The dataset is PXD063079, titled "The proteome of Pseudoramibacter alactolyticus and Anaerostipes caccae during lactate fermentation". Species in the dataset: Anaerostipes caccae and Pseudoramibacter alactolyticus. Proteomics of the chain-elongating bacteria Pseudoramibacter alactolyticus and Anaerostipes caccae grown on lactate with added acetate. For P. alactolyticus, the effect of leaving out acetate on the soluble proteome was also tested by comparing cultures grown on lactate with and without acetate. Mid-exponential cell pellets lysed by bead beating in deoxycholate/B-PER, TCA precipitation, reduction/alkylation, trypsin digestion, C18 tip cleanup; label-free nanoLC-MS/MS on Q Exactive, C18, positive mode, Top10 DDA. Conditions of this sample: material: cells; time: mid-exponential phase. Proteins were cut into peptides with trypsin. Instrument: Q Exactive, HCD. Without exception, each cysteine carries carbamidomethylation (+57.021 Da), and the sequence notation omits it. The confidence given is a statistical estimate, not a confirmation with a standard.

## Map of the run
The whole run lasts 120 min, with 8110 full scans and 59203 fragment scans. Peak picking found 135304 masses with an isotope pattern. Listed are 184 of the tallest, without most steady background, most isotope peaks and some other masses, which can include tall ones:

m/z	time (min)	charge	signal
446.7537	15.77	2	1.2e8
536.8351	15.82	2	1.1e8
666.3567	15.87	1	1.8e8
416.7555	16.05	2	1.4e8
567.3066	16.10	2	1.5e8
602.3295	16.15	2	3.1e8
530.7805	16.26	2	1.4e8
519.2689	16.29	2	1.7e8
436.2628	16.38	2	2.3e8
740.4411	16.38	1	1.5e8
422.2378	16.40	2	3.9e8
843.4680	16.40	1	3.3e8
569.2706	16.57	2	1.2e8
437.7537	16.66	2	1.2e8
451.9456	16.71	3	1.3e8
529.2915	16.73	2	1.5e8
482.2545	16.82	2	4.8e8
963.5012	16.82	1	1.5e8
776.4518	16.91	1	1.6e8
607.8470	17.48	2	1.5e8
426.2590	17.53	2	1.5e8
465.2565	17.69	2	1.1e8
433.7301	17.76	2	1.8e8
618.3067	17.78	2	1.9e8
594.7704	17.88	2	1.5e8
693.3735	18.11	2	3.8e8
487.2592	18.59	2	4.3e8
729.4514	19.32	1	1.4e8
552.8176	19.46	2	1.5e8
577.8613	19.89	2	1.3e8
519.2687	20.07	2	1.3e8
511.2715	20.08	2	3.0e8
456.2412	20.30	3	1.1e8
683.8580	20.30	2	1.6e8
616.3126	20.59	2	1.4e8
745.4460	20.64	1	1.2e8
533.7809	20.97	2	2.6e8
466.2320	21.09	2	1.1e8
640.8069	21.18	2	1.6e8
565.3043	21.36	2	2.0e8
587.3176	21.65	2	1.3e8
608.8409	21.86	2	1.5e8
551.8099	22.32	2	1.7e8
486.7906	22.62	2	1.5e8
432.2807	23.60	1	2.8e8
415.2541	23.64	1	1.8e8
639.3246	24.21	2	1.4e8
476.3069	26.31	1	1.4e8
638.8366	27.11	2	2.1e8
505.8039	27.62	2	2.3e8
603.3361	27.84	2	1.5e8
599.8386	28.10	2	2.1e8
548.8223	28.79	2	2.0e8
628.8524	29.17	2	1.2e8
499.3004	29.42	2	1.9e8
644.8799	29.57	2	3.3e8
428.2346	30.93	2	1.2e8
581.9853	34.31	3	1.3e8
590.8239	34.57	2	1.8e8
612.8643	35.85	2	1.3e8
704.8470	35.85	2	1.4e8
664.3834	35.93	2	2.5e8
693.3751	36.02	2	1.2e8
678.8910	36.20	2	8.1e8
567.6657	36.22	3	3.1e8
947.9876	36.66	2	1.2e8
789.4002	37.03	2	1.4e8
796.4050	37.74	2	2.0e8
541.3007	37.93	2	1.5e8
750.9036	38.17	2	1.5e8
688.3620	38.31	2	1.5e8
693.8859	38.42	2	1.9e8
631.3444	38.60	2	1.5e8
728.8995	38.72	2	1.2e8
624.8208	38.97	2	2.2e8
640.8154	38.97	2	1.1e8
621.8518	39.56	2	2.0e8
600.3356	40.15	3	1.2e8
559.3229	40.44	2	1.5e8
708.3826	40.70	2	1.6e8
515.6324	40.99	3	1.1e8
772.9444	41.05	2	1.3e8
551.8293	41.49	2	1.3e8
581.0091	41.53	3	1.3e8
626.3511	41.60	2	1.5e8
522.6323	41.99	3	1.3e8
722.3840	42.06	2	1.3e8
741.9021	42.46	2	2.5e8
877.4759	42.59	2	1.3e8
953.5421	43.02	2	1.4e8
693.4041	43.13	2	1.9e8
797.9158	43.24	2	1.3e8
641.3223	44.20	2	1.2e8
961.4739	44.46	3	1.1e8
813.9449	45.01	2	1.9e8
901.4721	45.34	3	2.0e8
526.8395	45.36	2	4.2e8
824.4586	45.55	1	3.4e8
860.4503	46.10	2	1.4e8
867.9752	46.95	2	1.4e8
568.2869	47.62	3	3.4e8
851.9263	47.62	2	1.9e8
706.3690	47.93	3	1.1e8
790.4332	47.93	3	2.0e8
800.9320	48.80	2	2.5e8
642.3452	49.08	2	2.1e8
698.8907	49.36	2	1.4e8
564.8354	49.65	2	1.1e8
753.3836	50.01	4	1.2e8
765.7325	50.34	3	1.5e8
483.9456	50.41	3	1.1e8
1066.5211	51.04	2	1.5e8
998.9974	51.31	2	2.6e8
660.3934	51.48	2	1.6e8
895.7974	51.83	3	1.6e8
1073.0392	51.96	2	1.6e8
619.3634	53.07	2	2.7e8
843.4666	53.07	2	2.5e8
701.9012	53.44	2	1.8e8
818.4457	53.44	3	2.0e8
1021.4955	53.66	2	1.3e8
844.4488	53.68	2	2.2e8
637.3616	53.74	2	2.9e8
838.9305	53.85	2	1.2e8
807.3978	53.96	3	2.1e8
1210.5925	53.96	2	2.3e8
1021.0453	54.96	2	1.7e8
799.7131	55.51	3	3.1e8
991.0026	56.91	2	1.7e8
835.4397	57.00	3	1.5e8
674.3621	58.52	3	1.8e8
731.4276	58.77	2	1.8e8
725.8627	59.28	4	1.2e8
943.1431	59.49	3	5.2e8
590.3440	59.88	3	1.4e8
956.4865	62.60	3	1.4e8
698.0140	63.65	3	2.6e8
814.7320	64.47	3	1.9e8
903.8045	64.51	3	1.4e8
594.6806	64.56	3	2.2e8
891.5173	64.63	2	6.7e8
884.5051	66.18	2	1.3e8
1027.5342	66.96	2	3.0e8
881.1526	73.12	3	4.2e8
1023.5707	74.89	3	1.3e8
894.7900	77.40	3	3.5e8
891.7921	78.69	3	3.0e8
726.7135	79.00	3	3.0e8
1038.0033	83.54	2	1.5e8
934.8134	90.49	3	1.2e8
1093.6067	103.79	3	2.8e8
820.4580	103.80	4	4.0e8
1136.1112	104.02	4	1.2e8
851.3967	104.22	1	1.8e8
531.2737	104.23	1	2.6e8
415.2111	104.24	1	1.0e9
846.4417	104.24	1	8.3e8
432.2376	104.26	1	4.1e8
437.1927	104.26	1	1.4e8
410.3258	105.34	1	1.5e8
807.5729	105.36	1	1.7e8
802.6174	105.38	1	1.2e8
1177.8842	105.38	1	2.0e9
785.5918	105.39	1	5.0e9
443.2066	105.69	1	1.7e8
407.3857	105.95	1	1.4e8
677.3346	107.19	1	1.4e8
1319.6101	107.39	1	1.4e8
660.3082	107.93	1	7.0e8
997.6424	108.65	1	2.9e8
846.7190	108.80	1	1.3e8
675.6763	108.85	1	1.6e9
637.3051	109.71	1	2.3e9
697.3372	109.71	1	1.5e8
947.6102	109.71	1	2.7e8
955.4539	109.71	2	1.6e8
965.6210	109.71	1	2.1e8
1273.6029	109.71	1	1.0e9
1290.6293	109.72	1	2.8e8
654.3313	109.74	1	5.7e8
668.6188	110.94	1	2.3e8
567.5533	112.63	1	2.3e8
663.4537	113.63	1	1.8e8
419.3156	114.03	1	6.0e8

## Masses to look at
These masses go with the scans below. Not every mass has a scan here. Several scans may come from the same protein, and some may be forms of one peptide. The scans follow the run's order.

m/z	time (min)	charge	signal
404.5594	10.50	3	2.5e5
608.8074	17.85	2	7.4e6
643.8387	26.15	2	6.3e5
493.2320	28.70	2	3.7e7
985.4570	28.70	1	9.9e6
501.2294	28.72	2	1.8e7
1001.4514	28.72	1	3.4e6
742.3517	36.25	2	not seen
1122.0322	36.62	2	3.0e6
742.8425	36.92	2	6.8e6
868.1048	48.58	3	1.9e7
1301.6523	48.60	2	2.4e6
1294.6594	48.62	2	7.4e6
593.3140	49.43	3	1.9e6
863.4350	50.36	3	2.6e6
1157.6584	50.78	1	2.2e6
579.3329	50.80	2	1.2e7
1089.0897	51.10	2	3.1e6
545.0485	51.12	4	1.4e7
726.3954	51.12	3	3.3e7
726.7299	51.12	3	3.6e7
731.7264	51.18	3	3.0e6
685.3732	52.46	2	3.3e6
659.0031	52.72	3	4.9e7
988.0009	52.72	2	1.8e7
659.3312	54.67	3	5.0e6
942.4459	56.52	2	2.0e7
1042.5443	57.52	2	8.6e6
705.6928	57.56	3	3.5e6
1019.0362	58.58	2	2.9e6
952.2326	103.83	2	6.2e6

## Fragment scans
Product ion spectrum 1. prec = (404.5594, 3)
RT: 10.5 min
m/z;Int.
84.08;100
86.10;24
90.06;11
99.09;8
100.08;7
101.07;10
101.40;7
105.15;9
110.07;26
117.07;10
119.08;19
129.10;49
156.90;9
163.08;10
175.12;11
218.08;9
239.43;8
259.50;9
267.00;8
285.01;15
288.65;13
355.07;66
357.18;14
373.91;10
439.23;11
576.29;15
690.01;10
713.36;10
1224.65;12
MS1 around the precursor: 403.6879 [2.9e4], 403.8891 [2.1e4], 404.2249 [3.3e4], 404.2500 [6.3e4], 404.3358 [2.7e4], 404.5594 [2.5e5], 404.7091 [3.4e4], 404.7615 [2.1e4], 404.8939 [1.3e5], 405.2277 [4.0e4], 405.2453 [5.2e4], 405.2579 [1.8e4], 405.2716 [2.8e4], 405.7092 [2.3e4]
Ranked matches:
1) KIEKHHTYR [firm]
Fragment matches: immonium K-NH3 84.08, immonium L/I 86.10, immonium H 110.07, y1 175.12, y4(2+) 288.65, y5(2+) 357.18, y3 439.23, y4 576.29, y5 713.36

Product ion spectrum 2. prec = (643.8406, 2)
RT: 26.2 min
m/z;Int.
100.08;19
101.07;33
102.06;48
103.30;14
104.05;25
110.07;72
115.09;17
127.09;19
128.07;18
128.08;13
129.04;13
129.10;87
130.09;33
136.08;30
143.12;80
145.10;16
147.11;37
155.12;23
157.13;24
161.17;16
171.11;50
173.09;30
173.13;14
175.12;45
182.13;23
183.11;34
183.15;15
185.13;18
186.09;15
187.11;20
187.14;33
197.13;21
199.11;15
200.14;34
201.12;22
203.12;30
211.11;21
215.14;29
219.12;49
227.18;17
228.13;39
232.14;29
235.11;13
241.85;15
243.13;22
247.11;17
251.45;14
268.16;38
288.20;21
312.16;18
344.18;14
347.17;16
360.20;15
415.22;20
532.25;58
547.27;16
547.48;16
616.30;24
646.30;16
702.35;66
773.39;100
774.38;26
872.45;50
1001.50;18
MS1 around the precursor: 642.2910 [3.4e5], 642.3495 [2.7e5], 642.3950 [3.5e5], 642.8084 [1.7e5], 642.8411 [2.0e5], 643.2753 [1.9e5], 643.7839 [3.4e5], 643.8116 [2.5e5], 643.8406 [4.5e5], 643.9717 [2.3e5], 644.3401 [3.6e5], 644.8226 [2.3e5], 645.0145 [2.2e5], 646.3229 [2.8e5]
Ranked matches:
1) ATLEVAGLGQDGR [firm]
Fragment matches: immonium Q 101.07, immonium E 102.06, a2 145.10, b2 173.09, y1 175.12, internal-VAG 228.13, y2 232.14, b3-H2O 268.16, internal-TLE 344.18, y3 347.17, b4 415.22, y5 532.25, y7 702.35, y8 773.39, y9 872.45, y10 1001.50

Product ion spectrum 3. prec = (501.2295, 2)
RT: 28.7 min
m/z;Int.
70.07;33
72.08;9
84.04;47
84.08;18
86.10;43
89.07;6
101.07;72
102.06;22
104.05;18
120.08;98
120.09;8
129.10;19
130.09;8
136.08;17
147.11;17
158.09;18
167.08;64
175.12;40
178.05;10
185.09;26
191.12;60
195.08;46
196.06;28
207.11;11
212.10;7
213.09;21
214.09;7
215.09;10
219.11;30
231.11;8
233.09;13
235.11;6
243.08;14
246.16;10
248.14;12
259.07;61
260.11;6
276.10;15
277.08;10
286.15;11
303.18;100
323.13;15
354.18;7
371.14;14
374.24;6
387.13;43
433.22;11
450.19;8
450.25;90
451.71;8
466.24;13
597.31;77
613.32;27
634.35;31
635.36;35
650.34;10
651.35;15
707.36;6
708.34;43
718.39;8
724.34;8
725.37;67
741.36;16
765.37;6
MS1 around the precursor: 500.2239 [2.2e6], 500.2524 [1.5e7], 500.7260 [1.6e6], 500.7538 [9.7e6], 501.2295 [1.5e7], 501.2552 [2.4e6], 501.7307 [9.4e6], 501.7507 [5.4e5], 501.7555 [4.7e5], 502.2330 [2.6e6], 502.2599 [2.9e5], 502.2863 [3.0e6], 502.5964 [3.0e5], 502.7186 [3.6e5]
Ranked matches:
1) EM[+15.9949]QFFGAR [firm]
Fragment matches: immonium E-H2O 84.04, immonium Q 101.07, a1 102.06, immonium M 104.05, immonium F 120.08, y1-NH3 158.09, y1 175.12, b2-CH4SO 213.09, y2 246.16, b2-H2O 259.07, internal-M[+15.9949]Q 276.10, b2 277.08, y3-NH3 286.15, y3 303.18, b3-H2O 387.13, y4-NH3 433.22, y4 450.25, y5 597.31, y6-NH3 708.34, y6 725.37

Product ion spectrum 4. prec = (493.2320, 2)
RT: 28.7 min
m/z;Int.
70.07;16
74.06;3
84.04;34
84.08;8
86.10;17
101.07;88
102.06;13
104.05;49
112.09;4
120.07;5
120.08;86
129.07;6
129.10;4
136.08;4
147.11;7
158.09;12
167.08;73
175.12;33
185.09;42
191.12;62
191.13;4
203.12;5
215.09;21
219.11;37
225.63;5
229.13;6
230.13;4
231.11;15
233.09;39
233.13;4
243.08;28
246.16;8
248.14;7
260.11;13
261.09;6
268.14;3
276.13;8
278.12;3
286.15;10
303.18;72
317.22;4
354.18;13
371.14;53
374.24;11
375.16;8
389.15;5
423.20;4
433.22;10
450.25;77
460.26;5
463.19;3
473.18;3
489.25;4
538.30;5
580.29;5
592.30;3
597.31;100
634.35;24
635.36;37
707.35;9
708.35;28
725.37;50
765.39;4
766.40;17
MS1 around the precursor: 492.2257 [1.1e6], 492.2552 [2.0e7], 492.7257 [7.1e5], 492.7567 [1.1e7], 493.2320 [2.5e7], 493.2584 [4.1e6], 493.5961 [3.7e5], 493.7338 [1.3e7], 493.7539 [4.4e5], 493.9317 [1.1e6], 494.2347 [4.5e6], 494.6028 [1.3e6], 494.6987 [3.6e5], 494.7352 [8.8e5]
Compared with scan 3, the neutral mass is about 15.99 Da lighter. The peaks in common include that scan's y1, y2, y3, y4, y5 and y6. Moved by the same mass: that scan's b2 to 261.09.
Ranked matches:
1) EMQFFGAR [firm]
Fragment matches: immonium E-H2O 84.04, immonium Q 101.07, a1 102.06, immonium M 104.05, immonium R-NH3 112.09, immonium F 120.08, internal-GA 129.07, y1-NH3 158.09, y1 175.12, y4(2+) 225.63, y2-NH3 229.13, a2 233.09, b2-H2O 243.08, y2 246.16, internal-QF-CO 248.14, internal-MQ 260.11, b2 261.09, internal-QF 276.13, y3-NH3 286.15, y3 303.18, b3-H2O 371.14, b3 389.15, internal-QFF 423.20, y4-NH3 433.22, y4 450.25, y5-NH3 580.29, y5 597.31, y6-NH3 708.35, y6 725.37
Likely co-fragmented peptide: AFMPYGGIK (2+, m/z 492.26): y1 147.11, b2 219.11, y3 317.22, y4 374.24, y6 634.35, y7 765.39

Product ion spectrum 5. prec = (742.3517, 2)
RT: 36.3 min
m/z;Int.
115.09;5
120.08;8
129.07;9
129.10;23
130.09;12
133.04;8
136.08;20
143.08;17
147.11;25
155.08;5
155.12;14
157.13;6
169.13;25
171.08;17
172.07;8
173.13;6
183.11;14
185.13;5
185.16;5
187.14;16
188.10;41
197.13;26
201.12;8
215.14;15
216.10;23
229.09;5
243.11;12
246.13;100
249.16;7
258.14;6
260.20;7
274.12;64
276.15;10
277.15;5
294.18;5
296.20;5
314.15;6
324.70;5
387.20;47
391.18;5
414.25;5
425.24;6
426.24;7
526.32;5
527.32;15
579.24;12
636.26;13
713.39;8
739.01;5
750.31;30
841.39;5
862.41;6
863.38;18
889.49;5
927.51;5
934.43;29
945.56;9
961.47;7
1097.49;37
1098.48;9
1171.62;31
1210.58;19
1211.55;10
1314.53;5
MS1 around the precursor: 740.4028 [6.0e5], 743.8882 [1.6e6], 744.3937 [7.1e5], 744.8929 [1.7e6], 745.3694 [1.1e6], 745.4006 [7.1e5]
Ranked matches:
1) CLLYAINGGMDEK [firm]
Fragment matches: y1-H2O 129.10, y1-NH3 130.09, a1 133.04, immonium Y 136.08, y1 147.11, internal-AI-CO 157.13, internal-NG 172.07, internal-AI 185.13, internal-NGG 229.09, a2 246.13, internal-LY-CO 249.16, y2-H2O 258.14, b2 274.12, y2 276.15, internal-LY 277.15, b3 387.20, y3 391.18, y5 579.24, y6 636.26, y7 750.31, y8 863.38, y9 934.43, y10 1097.49, y11 1210.58

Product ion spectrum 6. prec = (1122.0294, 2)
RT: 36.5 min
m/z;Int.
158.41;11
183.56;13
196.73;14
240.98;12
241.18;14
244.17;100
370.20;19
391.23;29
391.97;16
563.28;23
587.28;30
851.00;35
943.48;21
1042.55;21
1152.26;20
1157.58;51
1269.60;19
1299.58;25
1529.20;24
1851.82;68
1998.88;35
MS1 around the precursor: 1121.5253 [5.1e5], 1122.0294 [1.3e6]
Ranked matches:
1) TVRDDSGLVVDYETEGDFPK isolated at M+1 [good]
Fragment matches: y2 244.17, y3 391.23, y5 563.28, b5 587.28, b9 943.48, b10 1042.55, b11 1157.58, y11 1299.58, b17 1851.82, b18 1998.88

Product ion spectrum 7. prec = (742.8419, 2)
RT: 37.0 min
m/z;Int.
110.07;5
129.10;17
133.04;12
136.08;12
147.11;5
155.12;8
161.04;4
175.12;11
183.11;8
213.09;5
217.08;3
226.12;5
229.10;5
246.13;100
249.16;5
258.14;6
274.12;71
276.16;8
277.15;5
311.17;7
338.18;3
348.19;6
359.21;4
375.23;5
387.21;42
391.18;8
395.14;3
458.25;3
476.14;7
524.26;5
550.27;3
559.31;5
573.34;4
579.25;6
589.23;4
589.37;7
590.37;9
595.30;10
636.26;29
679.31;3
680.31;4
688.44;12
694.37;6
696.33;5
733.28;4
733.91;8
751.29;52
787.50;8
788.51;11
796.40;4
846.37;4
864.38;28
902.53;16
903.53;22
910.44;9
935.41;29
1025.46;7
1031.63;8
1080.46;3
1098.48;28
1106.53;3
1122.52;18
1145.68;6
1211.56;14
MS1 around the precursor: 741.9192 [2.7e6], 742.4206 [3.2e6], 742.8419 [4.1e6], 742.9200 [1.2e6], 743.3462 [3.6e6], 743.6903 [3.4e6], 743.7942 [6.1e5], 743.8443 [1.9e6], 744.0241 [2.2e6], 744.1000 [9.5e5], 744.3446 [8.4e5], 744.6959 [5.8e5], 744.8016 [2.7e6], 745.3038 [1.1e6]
Compared with scan 5, the neutral mass is about 0.98 Da heavier. Shared peaks include scan 5's b2, b3, y1, y2, y3, y5 and y6. Shifted by that mass: scan 5's y7 to 751.29, y8 to 864.38, y9 to 935.41, y10 to 1098.48, y11 to 1211.56.
Ranked matches:
1) CLLYAIN[+0.9840]GGMDEK [firm]
Fragment matches: y1-H2O 129.10, a1 133.04, immonium Y 136.08, y1 147.11, a2 246.13, internal-LY-CO 249.16, y2-H2O 258.14, b2 274.12, y2 276.16, internal-LY 277.15, internal-LYA 348.19, a3 359.21, b3 387.21, y3 391.18, b4 550.27, y5 579.25, y6 636.26, y7-H2O 733.28, y7 751.29, y8 864.38, y9 935.41, y10-H2O 1080.46, y10 1098.48, y11 1211.56

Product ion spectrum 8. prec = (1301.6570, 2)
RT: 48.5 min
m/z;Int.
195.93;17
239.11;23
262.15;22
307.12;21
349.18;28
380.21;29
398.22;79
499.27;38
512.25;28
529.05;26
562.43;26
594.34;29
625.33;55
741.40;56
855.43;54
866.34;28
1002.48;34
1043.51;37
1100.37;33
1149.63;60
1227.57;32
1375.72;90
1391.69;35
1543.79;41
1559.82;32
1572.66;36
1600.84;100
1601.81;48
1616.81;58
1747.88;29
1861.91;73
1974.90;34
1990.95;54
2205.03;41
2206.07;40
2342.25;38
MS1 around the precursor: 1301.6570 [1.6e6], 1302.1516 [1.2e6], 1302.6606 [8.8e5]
Ranked matches:
1) FLHTLENM[+15.9949]GPAPEPNLTVLYSSR [firm]
Fragment matches: internal-HT 239.11, y2 262.15, y3 349.18, b3-H2O 380.21, b3 398.22, b4 499.27, y4 512.25, b5-H2O 594.34, y5 625.33, b6 741.40, b7 855.43, b8 1002.48, y19-H2O(2+) 1043.51, y10 1149.63, b11 1227.57, y12 1375.72, y14 1543.79, y15 1600.84, y16 1747.88, y17 1861.91, y18 1990.95

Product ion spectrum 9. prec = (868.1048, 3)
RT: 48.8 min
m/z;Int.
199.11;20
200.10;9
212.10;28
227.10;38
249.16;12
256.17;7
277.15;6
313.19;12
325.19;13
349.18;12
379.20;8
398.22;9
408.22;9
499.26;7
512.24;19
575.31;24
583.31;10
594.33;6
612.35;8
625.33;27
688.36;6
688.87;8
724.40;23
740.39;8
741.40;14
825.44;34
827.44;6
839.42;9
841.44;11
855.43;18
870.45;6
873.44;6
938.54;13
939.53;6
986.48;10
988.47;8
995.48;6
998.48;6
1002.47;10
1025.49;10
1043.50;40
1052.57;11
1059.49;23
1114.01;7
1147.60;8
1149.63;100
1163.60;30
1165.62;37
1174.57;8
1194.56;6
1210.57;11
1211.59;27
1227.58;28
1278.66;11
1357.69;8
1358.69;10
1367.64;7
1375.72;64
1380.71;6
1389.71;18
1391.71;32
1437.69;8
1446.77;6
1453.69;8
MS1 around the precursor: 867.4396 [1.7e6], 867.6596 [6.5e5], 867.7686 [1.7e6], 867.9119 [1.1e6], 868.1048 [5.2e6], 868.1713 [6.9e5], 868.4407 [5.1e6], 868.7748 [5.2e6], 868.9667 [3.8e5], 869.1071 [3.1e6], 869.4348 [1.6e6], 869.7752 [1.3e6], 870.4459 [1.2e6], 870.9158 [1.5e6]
The same neutral mass as scan 8, in a different charge state and at about the same time. Shared peaks include that scan's b7, b8, b11, y3, y4, y5, y10 and y12.
Ranked matches:
1) FLHTLENM[+15.9949]GPAPEPNLTVLYSSR [firm]
Fragment matches: internal-PE-CO 199.11, internal-PN 212.10, internal-PE 227.10, internal-LY-CO 249.16, internal-LY 277.15, internal-PNL 325.19, y3 349.18, b3 398.22, b4 499.26, y4 512.24, y10(2+) 575.31, b5-H2O 594.33, b5 612.35, y5 625.33, y12(2+) 688.36, y12(2+) isotope 688.87, y6 724.40, b6 741.40, y7 825.44, a7 827.44, b7 855.43, y8 938.54, b8 1002.47, y9 1052.57, b9 1059.49, y10 1149.63, b11-NH3 1210.57, b11 1227.58, y11 1278.66, y12-NH3 1358.69, y12 1375.72, y13 1446.77, b13 1453.69

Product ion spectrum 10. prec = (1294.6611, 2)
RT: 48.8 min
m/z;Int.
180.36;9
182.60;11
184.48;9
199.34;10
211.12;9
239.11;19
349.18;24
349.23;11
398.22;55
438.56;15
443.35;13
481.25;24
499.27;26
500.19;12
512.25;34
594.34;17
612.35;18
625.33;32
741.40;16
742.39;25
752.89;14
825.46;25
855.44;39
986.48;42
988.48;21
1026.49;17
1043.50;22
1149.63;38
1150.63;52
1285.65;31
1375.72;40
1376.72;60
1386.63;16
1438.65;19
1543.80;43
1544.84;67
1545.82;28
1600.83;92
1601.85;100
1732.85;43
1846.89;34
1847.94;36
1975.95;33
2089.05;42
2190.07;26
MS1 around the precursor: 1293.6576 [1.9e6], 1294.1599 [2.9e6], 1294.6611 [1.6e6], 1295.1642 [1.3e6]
Ranked matches:
1) FLHTLENMGPAPEPNLTVLYSSR isolated at M+2 [good]
Fragment matches: internal-HT-CO 211.12, internal-HT 239.11, y3 349.18, b3 398.22, b4-H2O 481.25, b4 499.27, y4 512.25, b5-H2O 594.34, b5 612.35, y5 625.33, b6 741.40, y7 825.46, b7 855.44, b8 986.48, b9-NH3 1026.49, b9 1043.50, y10 1149.63, y10 isotope 1150.63, y12 1375.72, y12 isotope 1376.72, y14 1543.80, y15 1600.83

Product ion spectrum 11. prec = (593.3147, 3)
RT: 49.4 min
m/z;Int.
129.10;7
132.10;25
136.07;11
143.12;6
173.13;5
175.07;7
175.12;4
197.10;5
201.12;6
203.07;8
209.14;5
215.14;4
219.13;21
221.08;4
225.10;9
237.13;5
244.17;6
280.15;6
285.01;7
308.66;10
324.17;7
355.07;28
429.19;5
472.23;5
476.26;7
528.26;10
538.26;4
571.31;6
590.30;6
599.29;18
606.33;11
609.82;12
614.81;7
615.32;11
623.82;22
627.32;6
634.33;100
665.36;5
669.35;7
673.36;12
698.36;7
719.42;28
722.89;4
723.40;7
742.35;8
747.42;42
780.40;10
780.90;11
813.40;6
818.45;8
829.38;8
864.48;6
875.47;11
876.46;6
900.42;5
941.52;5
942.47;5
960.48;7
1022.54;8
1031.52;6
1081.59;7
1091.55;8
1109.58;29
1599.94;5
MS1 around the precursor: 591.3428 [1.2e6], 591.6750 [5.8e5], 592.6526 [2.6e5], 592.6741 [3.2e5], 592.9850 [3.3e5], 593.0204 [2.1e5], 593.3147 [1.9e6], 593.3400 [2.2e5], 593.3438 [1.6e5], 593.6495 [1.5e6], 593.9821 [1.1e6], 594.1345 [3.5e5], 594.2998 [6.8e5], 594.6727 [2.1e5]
Ranked matches:
1) RTFATGIAGFSHVVDSL [firm]
Fragment matches: y1 132.10, internal-DS-CO 175.07, internal-SH-CO 197.10, y2-H2O 201.12, internal-DS 203.07, internal-HV-CO 209.14, y2 219.13, internal-SH 225.10, internal-HV 237.13, b5-H2O(2+) 280.15, b6-H2O(2+) 308.66, internal-SHV 324.17, internal-GFSH 429.19, b4 476.26, b12-H2O(2+) 614.81, b12-H2O(2+) isotope 615.32, b12(2+) 623.82, b6 634.33, y6 669.35, b13(2+) 673.36, a7 719.42, b14(2+) 722.89, b14(2+) isotope 723.40, b7 747.42, b15(2+) 780.40, b15(2+) isotope 780.90, b8 818.45, b9 875.47, y9-H2O 942.47, y9 960.48, b10 1022.54, y10 1031.52, a11 1081.59, b11-H2O 1091.55, b11 1109.58

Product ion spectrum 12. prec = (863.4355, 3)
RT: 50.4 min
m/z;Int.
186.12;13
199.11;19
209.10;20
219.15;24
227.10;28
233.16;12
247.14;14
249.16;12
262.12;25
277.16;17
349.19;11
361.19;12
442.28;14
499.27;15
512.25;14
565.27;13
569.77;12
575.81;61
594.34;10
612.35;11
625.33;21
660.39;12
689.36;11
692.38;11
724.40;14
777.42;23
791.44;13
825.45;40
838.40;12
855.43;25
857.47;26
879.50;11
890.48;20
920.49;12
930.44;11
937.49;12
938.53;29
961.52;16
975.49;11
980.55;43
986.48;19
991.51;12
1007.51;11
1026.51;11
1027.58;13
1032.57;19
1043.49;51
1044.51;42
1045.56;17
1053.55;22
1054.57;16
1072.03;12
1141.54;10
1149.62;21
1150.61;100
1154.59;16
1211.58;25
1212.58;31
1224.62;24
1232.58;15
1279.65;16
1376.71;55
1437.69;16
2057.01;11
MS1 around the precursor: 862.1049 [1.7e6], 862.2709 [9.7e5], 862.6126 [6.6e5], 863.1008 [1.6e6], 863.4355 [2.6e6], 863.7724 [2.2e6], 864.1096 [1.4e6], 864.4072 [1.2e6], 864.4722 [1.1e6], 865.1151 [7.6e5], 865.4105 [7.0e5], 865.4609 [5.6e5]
Ranked matches:
1) FLHTLENMGPAPEPN[+0.9840]LTVLYSSR isolated at M+1 [good]
Fragment matches: internal-PE-CO 199.11, internal-PE 227.10, a2 233.16, internal-LY-CO 249.16, internal-LY 277.16, y3 349.19, b4 499.27, y4 512.25, y10(2+) 575.81, b5-H2O 594.34, b5 612.35, y5 625.33, y6 724.40, y7 825.45, b7-NH3 838.40, b7 855.43, y8 938.53, b8 986.48, b9 1043.49, y9 1053.55, y10 1150.61, b21-H2O(2+) 1154.59, b11 1211.58, b11 isotope 1212.58, y11 1279.65, y12 1376.71, b13 1437.69

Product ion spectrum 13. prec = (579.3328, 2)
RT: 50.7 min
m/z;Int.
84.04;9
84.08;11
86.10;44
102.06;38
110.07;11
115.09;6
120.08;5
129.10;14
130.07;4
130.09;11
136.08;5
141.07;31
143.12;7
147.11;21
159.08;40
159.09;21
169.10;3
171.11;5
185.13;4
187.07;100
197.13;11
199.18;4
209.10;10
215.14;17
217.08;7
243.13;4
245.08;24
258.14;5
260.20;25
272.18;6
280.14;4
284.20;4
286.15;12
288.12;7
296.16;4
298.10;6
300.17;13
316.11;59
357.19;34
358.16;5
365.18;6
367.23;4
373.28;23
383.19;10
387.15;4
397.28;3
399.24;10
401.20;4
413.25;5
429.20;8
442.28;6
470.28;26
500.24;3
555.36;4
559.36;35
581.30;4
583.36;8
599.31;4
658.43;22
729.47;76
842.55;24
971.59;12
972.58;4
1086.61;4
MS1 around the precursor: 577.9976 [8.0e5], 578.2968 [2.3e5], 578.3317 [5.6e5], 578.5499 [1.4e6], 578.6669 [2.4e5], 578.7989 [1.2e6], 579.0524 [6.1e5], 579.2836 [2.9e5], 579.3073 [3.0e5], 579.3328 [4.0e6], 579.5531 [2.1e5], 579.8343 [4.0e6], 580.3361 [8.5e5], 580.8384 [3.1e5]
Ranked matches:
1) ADEIAVWLLK [firm]
Fragment matches: immonium E-H2O 84.04, immonium K-NH3 84.08, immonium L/I 86.10, immonium E 102.06, y1-H2O 129.10, y1-NH3 130.09, internal-AV-CO 143.12, y1 147.11, a2 159.08, immonium W 159.09, internal-AV 171.11, internal-IA 185.13, b2 187.07, internal-EI-CO 215.14, internal-DE-CO 217.08, internal-EI 243.13, internal-DE 245.08, y2 260.20, internal-WL-CO 272.18, internal-IAV 284.20, internal-VW 286.15, a3 288.12, b3-H2O 298.10, internal-WL 300.17, b3 316.11, internal-AVW 357.19, internal-DEI 358.16, y3 373.28, internal-VWL 399.24, a4 401.20, internal-WLL 413.25, b4 429.20, internal-IAVW 470.28, b5 500.24, y4 559.36, y5 658.43, y6 729.47, y7 842.55, y8 971.59

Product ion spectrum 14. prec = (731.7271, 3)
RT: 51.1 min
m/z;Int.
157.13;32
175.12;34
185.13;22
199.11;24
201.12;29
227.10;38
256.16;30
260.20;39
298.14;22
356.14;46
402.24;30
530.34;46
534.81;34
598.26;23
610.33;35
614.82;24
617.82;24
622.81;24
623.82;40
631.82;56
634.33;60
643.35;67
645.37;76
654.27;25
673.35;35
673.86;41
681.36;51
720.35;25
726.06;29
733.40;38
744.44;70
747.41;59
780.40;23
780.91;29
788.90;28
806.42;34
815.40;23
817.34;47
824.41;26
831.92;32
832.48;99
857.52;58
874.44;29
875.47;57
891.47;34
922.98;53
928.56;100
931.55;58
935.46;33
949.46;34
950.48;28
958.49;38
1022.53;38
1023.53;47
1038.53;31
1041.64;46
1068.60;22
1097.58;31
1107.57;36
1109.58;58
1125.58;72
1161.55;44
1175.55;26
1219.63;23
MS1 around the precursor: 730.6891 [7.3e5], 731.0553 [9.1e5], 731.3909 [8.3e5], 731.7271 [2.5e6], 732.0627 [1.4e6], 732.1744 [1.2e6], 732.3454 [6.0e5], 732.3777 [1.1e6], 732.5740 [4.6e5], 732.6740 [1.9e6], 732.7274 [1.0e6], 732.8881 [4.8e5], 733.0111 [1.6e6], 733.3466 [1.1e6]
Ranked matches: unknown

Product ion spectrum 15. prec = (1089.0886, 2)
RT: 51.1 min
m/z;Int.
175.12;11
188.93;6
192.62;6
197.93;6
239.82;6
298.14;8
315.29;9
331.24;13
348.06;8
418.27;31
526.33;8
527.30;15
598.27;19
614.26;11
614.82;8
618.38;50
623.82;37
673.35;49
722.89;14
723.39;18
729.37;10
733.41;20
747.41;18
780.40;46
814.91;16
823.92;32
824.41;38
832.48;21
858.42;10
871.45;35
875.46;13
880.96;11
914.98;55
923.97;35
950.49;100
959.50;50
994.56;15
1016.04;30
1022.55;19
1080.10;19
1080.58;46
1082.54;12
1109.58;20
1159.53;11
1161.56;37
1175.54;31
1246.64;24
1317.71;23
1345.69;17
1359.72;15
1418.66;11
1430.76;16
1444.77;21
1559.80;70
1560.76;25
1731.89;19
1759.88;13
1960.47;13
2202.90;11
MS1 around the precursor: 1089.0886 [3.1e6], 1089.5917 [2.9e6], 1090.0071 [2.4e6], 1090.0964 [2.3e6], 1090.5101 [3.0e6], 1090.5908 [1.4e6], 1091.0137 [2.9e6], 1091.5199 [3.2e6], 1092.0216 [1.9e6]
Against scan 11, this peptide measures about 399.24 Da heavier. The peaks in common include scan 11's b7, b9, b10, b11, b12(2+), b13(2+), b14(2+) and b15(2+). Moved by the same mass: scan 11's y2 to 618.38 (y6 here), y9 to 1359.72 (y13 here), y10 to 1430.76 (y14 here).
Ranked matches:
1) RTFATGIAGFSHVVDSLSAIK [firm]
Fragment matches: y3 331.24, y4 418.27, b12-H2O(2+) 614.82, y6 618.38, b12(2+) 623.82, b13(2+) 673.35, b14(2+) 722.89, y7 733.41, b7 747.41, b15(2+) 780.40, b16-H2O(2+) 814.91, b16(2+) 823.92, y8 832.48, b17-H2O(2+) 871.45, b9 875.46, b18-H2O(2+) 914.98, b18(2+) 923.97, b19-H2O(2+) 950.49, b19(2+) 959.50, b20(2+) 1016.04, b10 1022.55, precursor-H2O(2+) 1080.10, precursor-NH3(2+) 1080.58, b11 1109.58, b12 1246.64, a13 1317.71, b13 1345.69, y13 1359.72, y14 1430.76, b14 1444.77, b15 1559.80, b17 1759.88

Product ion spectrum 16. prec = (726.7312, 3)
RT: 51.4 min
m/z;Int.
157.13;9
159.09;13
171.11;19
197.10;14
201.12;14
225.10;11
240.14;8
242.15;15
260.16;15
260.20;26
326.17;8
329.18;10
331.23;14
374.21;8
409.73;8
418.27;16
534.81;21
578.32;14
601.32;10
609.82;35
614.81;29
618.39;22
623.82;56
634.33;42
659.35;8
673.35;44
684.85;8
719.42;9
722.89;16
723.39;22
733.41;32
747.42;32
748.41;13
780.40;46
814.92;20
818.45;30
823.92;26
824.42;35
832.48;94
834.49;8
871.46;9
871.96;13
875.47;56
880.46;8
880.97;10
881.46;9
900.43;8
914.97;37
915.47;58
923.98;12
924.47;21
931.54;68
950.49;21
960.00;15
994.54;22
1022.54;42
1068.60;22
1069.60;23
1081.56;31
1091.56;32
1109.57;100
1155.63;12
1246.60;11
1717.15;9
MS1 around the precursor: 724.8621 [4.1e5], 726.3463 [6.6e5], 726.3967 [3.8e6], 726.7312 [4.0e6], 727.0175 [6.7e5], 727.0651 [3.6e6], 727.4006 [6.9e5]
Ranked matches:
1) RTFATGIAGFSHVVDSLSAIK isolated at M+1 [firm]
Fragment matches: internal-GI 171.11, internal-SH-CO 197.10, y4-NH3(2+) 201.12, internal-SH 225.10, internal-GIA 242.15, y2 260.20, y3 331.23, b7(2+) 374.21, b8(2+) 409.73, y4 418.27, y10(2+) 534.81, y11(2+) 578.32, b12-H2O(2+) 614.81, y6 618.39, b12(2+) 623.82, b6 634.33, b13(2+) 673.35, a7 719.42, b14(2+) 722.89, b14(2+) isotope 723.39, y7 733.41, b7 747.42, b15(2+) 780.40, b16-H2O(2+) 814.92, b8 818.45, b16(2+) 823.92, b16(2+) isotope 824.42, y8 832.48, b17-H2O(2+) 871.46, b17-NH3(2+) 871.96, b9 875.47, b17(2+) 880.46, b18-H2O(2+) 914.97, b18-NH3(2+) 915.47, b18(2+) 923.98, y9 931.54, b19-H2O(2+) 950.49, a10 994.54, b10 1022.54, y10 1068.60, y10 isotope 1069.60, b11-H2O 1091.56, b11 1109.57, y11 1155.63

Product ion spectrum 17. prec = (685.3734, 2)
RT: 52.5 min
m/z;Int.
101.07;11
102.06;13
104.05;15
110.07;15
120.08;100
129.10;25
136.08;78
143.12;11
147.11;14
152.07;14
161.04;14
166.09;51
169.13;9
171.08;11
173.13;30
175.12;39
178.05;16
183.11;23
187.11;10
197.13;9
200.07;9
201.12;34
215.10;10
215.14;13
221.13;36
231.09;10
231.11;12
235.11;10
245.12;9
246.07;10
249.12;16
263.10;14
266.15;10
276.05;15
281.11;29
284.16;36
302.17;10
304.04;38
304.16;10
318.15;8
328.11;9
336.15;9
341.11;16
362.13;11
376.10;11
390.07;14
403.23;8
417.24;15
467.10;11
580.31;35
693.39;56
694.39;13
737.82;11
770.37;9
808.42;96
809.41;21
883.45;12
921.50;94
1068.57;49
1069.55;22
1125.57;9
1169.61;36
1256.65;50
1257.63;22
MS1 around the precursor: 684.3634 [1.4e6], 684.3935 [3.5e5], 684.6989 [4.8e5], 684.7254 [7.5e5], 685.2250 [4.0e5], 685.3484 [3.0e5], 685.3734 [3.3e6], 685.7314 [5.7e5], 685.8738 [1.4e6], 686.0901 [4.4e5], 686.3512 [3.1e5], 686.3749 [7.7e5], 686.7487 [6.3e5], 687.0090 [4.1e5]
Ranked matches:
1) ISTFLDIYIER [firm]
Fragment matches: immonium E 102.06, immonium F 120.08, immonium Y 136.08, a2 173.13, y1 175.12, b2-H2O 183.11, b2 201.12, internal-TF-CO 221.13, internal-TF-H2O 231.11, internal-TF 249.12, b3-H2O 284.16, b3 302.17, y2 304.16, internal-STF-H2O 318.15, internal-STF 336.15, y3 417.24, y4 580.31, y5 693.39, y6 808.42, y7 921.50, y8 1068.57, y9 1169.61, y10 1256.65

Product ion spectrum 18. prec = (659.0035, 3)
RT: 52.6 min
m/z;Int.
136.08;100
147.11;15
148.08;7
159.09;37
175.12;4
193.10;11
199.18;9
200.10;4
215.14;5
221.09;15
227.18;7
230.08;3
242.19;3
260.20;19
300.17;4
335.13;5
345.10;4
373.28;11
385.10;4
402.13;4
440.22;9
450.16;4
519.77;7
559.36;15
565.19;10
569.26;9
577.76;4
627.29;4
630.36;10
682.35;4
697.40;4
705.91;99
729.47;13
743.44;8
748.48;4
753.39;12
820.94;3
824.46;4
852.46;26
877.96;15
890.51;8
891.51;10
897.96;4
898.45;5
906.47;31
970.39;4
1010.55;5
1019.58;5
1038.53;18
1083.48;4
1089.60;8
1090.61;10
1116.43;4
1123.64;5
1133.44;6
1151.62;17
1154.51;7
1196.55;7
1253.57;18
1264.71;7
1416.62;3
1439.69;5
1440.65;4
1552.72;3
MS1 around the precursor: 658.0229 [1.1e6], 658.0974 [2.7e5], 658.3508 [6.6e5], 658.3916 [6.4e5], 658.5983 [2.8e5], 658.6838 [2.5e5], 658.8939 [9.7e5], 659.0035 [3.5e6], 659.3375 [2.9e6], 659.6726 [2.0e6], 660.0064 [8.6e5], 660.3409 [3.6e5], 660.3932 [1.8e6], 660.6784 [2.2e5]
Relative to scan 13, the neutral mass is about 817.34 Da heavier. Recurring here: that scan's y1, y2, y3, y4 and y6. Shifted by that mass: that scan's b3 to 1133.44 (b10 here).
Ranked matches:
1) YGNDDPRADEIAVWLLK [firm]
Fragment matches: immonium Y 136.08, y1 147.11, immonium W 159.09, a2 193.10, internal-LL-CO 199.18, b2 221.09, internal-LL 227.18, internal-ND 230.08, y2-H2O 242.19, y2 260.20, internal-WL 300.17, b3 335.13, internal-NDD 345.10, y3 373.28, internal-GNDD 402.13, internal-DPRA 440.22, b4 450.16, y4 559.36, b5 565.19, internal-PRADEI 682.35, y12-NH3(2+) 697.40, y12(2+) 705.91, y6 729.47, y14(2+) 820.94, y15(2+) 877.96, y16-NH3(2+) 897.96, y16-NH3(2+) isotope 898.45, y16(2+) 906.47, b10-NH3 1116.43, b10 1133.44, b13 1416.62

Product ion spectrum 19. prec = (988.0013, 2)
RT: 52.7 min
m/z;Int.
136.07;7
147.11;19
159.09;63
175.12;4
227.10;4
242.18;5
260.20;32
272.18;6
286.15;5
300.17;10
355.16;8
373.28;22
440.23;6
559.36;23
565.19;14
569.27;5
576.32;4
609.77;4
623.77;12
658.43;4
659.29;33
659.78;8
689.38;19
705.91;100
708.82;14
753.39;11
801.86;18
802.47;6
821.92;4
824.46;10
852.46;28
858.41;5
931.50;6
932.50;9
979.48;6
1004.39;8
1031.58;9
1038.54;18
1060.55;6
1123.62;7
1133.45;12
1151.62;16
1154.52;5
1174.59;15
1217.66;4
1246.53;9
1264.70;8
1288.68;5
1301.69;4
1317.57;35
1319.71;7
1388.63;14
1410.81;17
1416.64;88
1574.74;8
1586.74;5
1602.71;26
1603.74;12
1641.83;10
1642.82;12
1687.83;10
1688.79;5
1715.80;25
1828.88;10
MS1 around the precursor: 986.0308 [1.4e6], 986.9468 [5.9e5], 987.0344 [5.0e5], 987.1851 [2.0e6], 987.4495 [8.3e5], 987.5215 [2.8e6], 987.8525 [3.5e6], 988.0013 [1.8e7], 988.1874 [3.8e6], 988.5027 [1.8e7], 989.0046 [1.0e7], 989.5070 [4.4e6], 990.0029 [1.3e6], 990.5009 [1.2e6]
The same neutral mass as scan 18, in a different charge state and at about the same time. The peaks in common include scan 18's b5, b10, b13, y1, y2, y3, y4 and y12(2+).
Ranked matches:
1) YGNDDPRADEIAVWLLK [firm]
Fragment matches: immonium Y 136.07, y1 147.11, immonium W 159.09, y2-H2O 242.18, y2 260.20, internal-WL-CO 272.18, internal-VW 286.15, internal-WL 300.17, y3 373.28, internal-DPRA 440.23, y4 559.36, b5 565.19, internal-PRADE 569.27, b11(2+) 623.77, y5 658.43, b12(2+) 659.29, y12(2+) 705.91, b13(2+) 708.82, b14(2+) 801.86, b15(2+) 858.41, precursor-NH3(2+) 979.48, b10 1133.45, b11 1246.53, b12 1317.57, a13 1388.63, y12 1410.81, b13 1416.64, b14 1602.71, b15 1715.80, b16 1828.88

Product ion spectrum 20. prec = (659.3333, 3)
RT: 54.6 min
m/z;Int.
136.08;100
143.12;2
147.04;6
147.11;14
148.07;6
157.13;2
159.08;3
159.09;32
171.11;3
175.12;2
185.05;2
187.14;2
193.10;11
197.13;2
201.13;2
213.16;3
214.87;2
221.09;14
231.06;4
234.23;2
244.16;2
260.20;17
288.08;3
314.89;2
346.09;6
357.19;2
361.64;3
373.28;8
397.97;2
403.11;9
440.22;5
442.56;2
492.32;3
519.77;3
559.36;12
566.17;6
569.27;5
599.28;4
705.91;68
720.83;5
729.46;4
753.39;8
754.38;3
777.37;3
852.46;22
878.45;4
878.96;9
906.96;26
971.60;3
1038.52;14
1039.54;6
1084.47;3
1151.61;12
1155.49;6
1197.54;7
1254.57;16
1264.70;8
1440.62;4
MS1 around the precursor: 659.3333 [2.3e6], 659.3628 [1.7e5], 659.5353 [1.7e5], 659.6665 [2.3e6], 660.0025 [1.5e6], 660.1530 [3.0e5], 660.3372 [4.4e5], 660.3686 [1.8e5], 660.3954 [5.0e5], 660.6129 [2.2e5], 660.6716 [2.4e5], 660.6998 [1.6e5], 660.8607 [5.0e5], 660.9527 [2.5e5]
Compared with scan 18, the neutral mass is about 0.99 Da heavier. Shared peaks include scan 18's b2, y1, y2, y3, y4, y6 and y12(2+). Shifted by that mass, divided by the ion's charge: scan 18's b5 to 566.17, y15(2+) to 878.45, y16(2+) to 906.96.
Ranked matches:
1) YGN[+0.9840]DDPRADEIAVWLLK [good]
Fragment matches: immonium Y 136.08, internal-AV-CO 143.12, y1 147.11, immonium W 159.09, internal-AV 171.11, y3(2+) 187.14, a2 193.10, b2 221.09, internal-N[+0.9840]D 231.06, y2 260.20, internal-GN[+0.9840]D 288.08, internal-N[+0.9840]DD 346.09, internal-AVW 357.19, y3 373.28, internal-GN[+0.9840]DD 403.11, internal-DPRA 440.22, y4 559.36, b5 566.17, internal-PRADE 569.27, y12(2+) 705.91, y6 729.46, y15(2+) 878.45, y15(2+) isotope 878.96, y16(2+) 906.96, y8 971.60

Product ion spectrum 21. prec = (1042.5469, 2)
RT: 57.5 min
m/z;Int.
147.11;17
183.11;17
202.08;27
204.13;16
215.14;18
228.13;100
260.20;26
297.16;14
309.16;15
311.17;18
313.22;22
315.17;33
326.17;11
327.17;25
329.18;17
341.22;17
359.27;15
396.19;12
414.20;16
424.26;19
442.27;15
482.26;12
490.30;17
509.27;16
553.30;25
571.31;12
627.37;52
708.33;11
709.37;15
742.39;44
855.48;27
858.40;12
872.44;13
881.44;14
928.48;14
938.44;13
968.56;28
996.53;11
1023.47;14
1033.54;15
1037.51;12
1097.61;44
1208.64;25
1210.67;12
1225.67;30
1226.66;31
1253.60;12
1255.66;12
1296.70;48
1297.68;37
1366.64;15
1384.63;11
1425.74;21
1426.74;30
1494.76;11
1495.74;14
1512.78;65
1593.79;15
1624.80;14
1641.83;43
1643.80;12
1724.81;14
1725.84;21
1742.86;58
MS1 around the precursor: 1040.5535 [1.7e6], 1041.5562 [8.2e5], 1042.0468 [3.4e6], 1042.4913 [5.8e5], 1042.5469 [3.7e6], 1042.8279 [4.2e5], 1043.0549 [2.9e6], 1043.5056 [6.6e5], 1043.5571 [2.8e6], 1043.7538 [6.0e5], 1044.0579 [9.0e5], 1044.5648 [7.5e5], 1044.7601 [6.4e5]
Ranked matches:
1) AGVLTESEAQELIDHMVLK isolated at M+1 [firm]
Fragment matches: y1 147.11, internal-LT 215.14, b3 228.13, y2 260.20, a4 313.22, b4 341.22, y3 359.27, b5-H2O 424.26, b5 442.27, y4 490.30, b6-H2O 553.30, b6 571.31, y5 627.37, y6 742.39, y7 855.48, y16(2+) 928.48, y8 968.56, precursor-NH3(2+) 1033.54, y9 1097.61, y10-NH3 1208.64, y10 1225.67, y11 1296.70, y12 1425.74, y12 isotope 1426.74, y13-H2O 1494.76, y13-NH3 1495.74, y13 1512.78, b15 1593.79, y14-NH3 1624.80, y14 1641.83, b16 1724.81, y15-NH3 1725.84, y15 1742.86

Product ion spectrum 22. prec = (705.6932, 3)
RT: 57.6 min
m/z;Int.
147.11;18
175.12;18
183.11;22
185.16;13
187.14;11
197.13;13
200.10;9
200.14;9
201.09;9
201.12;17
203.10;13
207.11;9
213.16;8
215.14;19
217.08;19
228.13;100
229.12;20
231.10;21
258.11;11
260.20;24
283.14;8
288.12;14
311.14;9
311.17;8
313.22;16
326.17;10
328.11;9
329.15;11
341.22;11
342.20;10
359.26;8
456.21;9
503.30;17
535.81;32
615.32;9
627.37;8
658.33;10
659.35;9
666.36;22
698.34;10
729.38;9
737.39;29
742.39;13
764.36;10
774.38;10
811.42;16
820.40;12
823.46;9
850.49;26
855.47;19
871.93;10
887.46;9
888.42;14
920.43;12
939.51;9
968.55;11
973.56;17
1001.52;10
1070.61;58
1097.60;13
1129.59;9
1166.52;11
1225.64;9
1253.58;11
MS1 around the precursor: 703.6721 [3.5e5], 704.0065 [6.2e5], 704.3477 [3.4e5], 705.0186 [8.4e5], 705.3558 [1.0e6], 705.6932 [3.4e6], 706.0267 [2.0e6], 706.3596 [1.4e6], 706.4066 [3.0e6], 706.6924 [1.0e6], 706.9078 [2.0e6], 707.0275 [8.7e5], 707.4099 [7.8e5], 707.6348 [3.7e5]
Ranked matches: no peptide assigned

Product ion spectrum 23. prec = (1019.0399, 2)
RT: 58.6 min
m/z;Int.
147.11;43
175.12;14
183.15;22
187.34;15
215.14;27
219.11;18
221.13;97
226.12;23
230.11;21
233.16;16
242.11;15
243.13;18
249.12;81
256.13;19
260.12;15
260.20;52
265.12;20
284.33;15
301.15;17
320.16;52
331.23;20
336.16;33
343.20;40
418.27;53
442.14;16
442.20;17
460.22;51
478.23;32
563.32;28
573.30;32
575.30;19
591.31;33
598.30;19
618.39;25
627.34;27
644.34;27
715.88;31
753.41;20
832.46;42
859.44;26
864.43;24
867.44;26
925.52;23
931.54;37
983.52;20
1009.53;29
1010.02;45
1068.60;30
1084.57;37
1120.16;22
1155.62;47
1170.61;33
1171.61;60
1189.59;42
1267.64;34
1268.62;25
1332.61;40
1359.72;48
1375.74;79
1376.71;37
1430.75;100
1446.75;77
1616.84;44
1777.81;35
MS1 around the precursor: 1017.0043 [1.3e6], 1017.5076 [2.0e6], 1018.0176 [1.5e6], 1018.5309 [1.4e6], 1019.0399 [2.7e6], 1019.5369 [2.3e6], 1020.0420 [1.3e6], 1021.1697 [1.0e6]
Ranked matches: no confident match

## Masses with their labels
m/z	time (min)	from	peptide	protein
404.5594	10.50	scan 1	KIEKHHTYR	pflB
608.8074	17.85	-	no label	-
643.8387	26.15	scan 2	ATLEVAGLGQDGR	pflB
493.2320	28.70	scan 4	EMQFFGAR	pflB
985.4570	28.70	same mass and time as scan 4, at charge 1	EMQFFGAR	pflB
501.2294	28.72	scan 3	EM[+15.9949]QFFGAR	pflB
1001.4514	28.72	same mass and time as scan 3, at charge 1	EM[+15.9949]QFFGAR	pflB
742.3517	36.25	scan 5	CLLYAINGGMDEK	pflB
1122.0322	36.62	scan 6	TVRDDSGLVVDYETEGDFPK isolated at M+1	pflB
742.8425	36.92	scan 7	CLLYAIN[+0.9840]GGMDEK	pflB
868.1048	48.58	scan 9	FLHTLENM[+15.9949]GPAPEPNLTVLYSSR	pflB
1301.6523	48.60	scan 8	FLHTLENM[+15.9949]GPAPEPNLTVLYSSR	pflB
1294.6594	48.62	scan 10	FLHTLENMGPAPEPNLTVLYSSR isolated at M+2	pflB
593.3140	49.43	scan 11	RTFATGIAGFSHVVDSL	pflB
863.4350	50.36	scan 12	FLHTLENMGPAPEPN[+0.9840]LTVLYSSR isolated at M+1	pflB
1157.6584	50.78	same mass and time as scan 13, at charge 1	ADEIAVWLLK	pflB
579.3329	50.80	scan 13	ADEIAVWLLK	pflB
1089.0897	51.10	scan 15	RTFATGIAGFSHVVDSLSAIK	pflB
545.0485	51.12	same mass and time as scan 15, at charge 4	RTFATGIAGFSHVVDSLSAIK	pflB
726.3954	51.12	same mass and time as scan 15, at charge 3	RTFATGIAGFSHVVDSLSAIK	pflB
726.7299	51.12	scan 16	RTFATGIAGFSHVVDSLSAIK isolated at M+1	pflB
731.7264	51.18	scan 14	no label	-
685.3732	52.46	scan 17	ISTFLDIYIER	pflB
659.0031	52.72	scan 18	YGNDDPRADEIAVWLLK	pflB
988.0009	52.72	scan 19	YGNDDPRADEIAVWLLK	pflB
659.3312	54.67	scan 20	YGN[+0.9840]DDPRADEIAVWLLK	pflB
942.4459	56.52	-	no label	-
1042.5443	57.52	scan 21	AGVLTESEAQELIDHMVLK isolated at M+1	pflB
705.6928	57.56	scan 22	no label	-
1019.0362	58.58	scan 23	no label	-
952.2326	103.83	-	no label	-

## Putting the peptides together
- Scans 1, 2, 3, 4, 5, 6, 7, 8, 9, 10, 11, 12, 13, 15, 16, 17, 18, 19, 20 and 21: 12 peptides of Formate acetyltransferase (pflB, E6MHQ6). These scans cover residues 272-282, 286-304, 327-339, 349-371, 420-427, 433-445, 512-532, 538-574 and 579-587 of its 748 residues.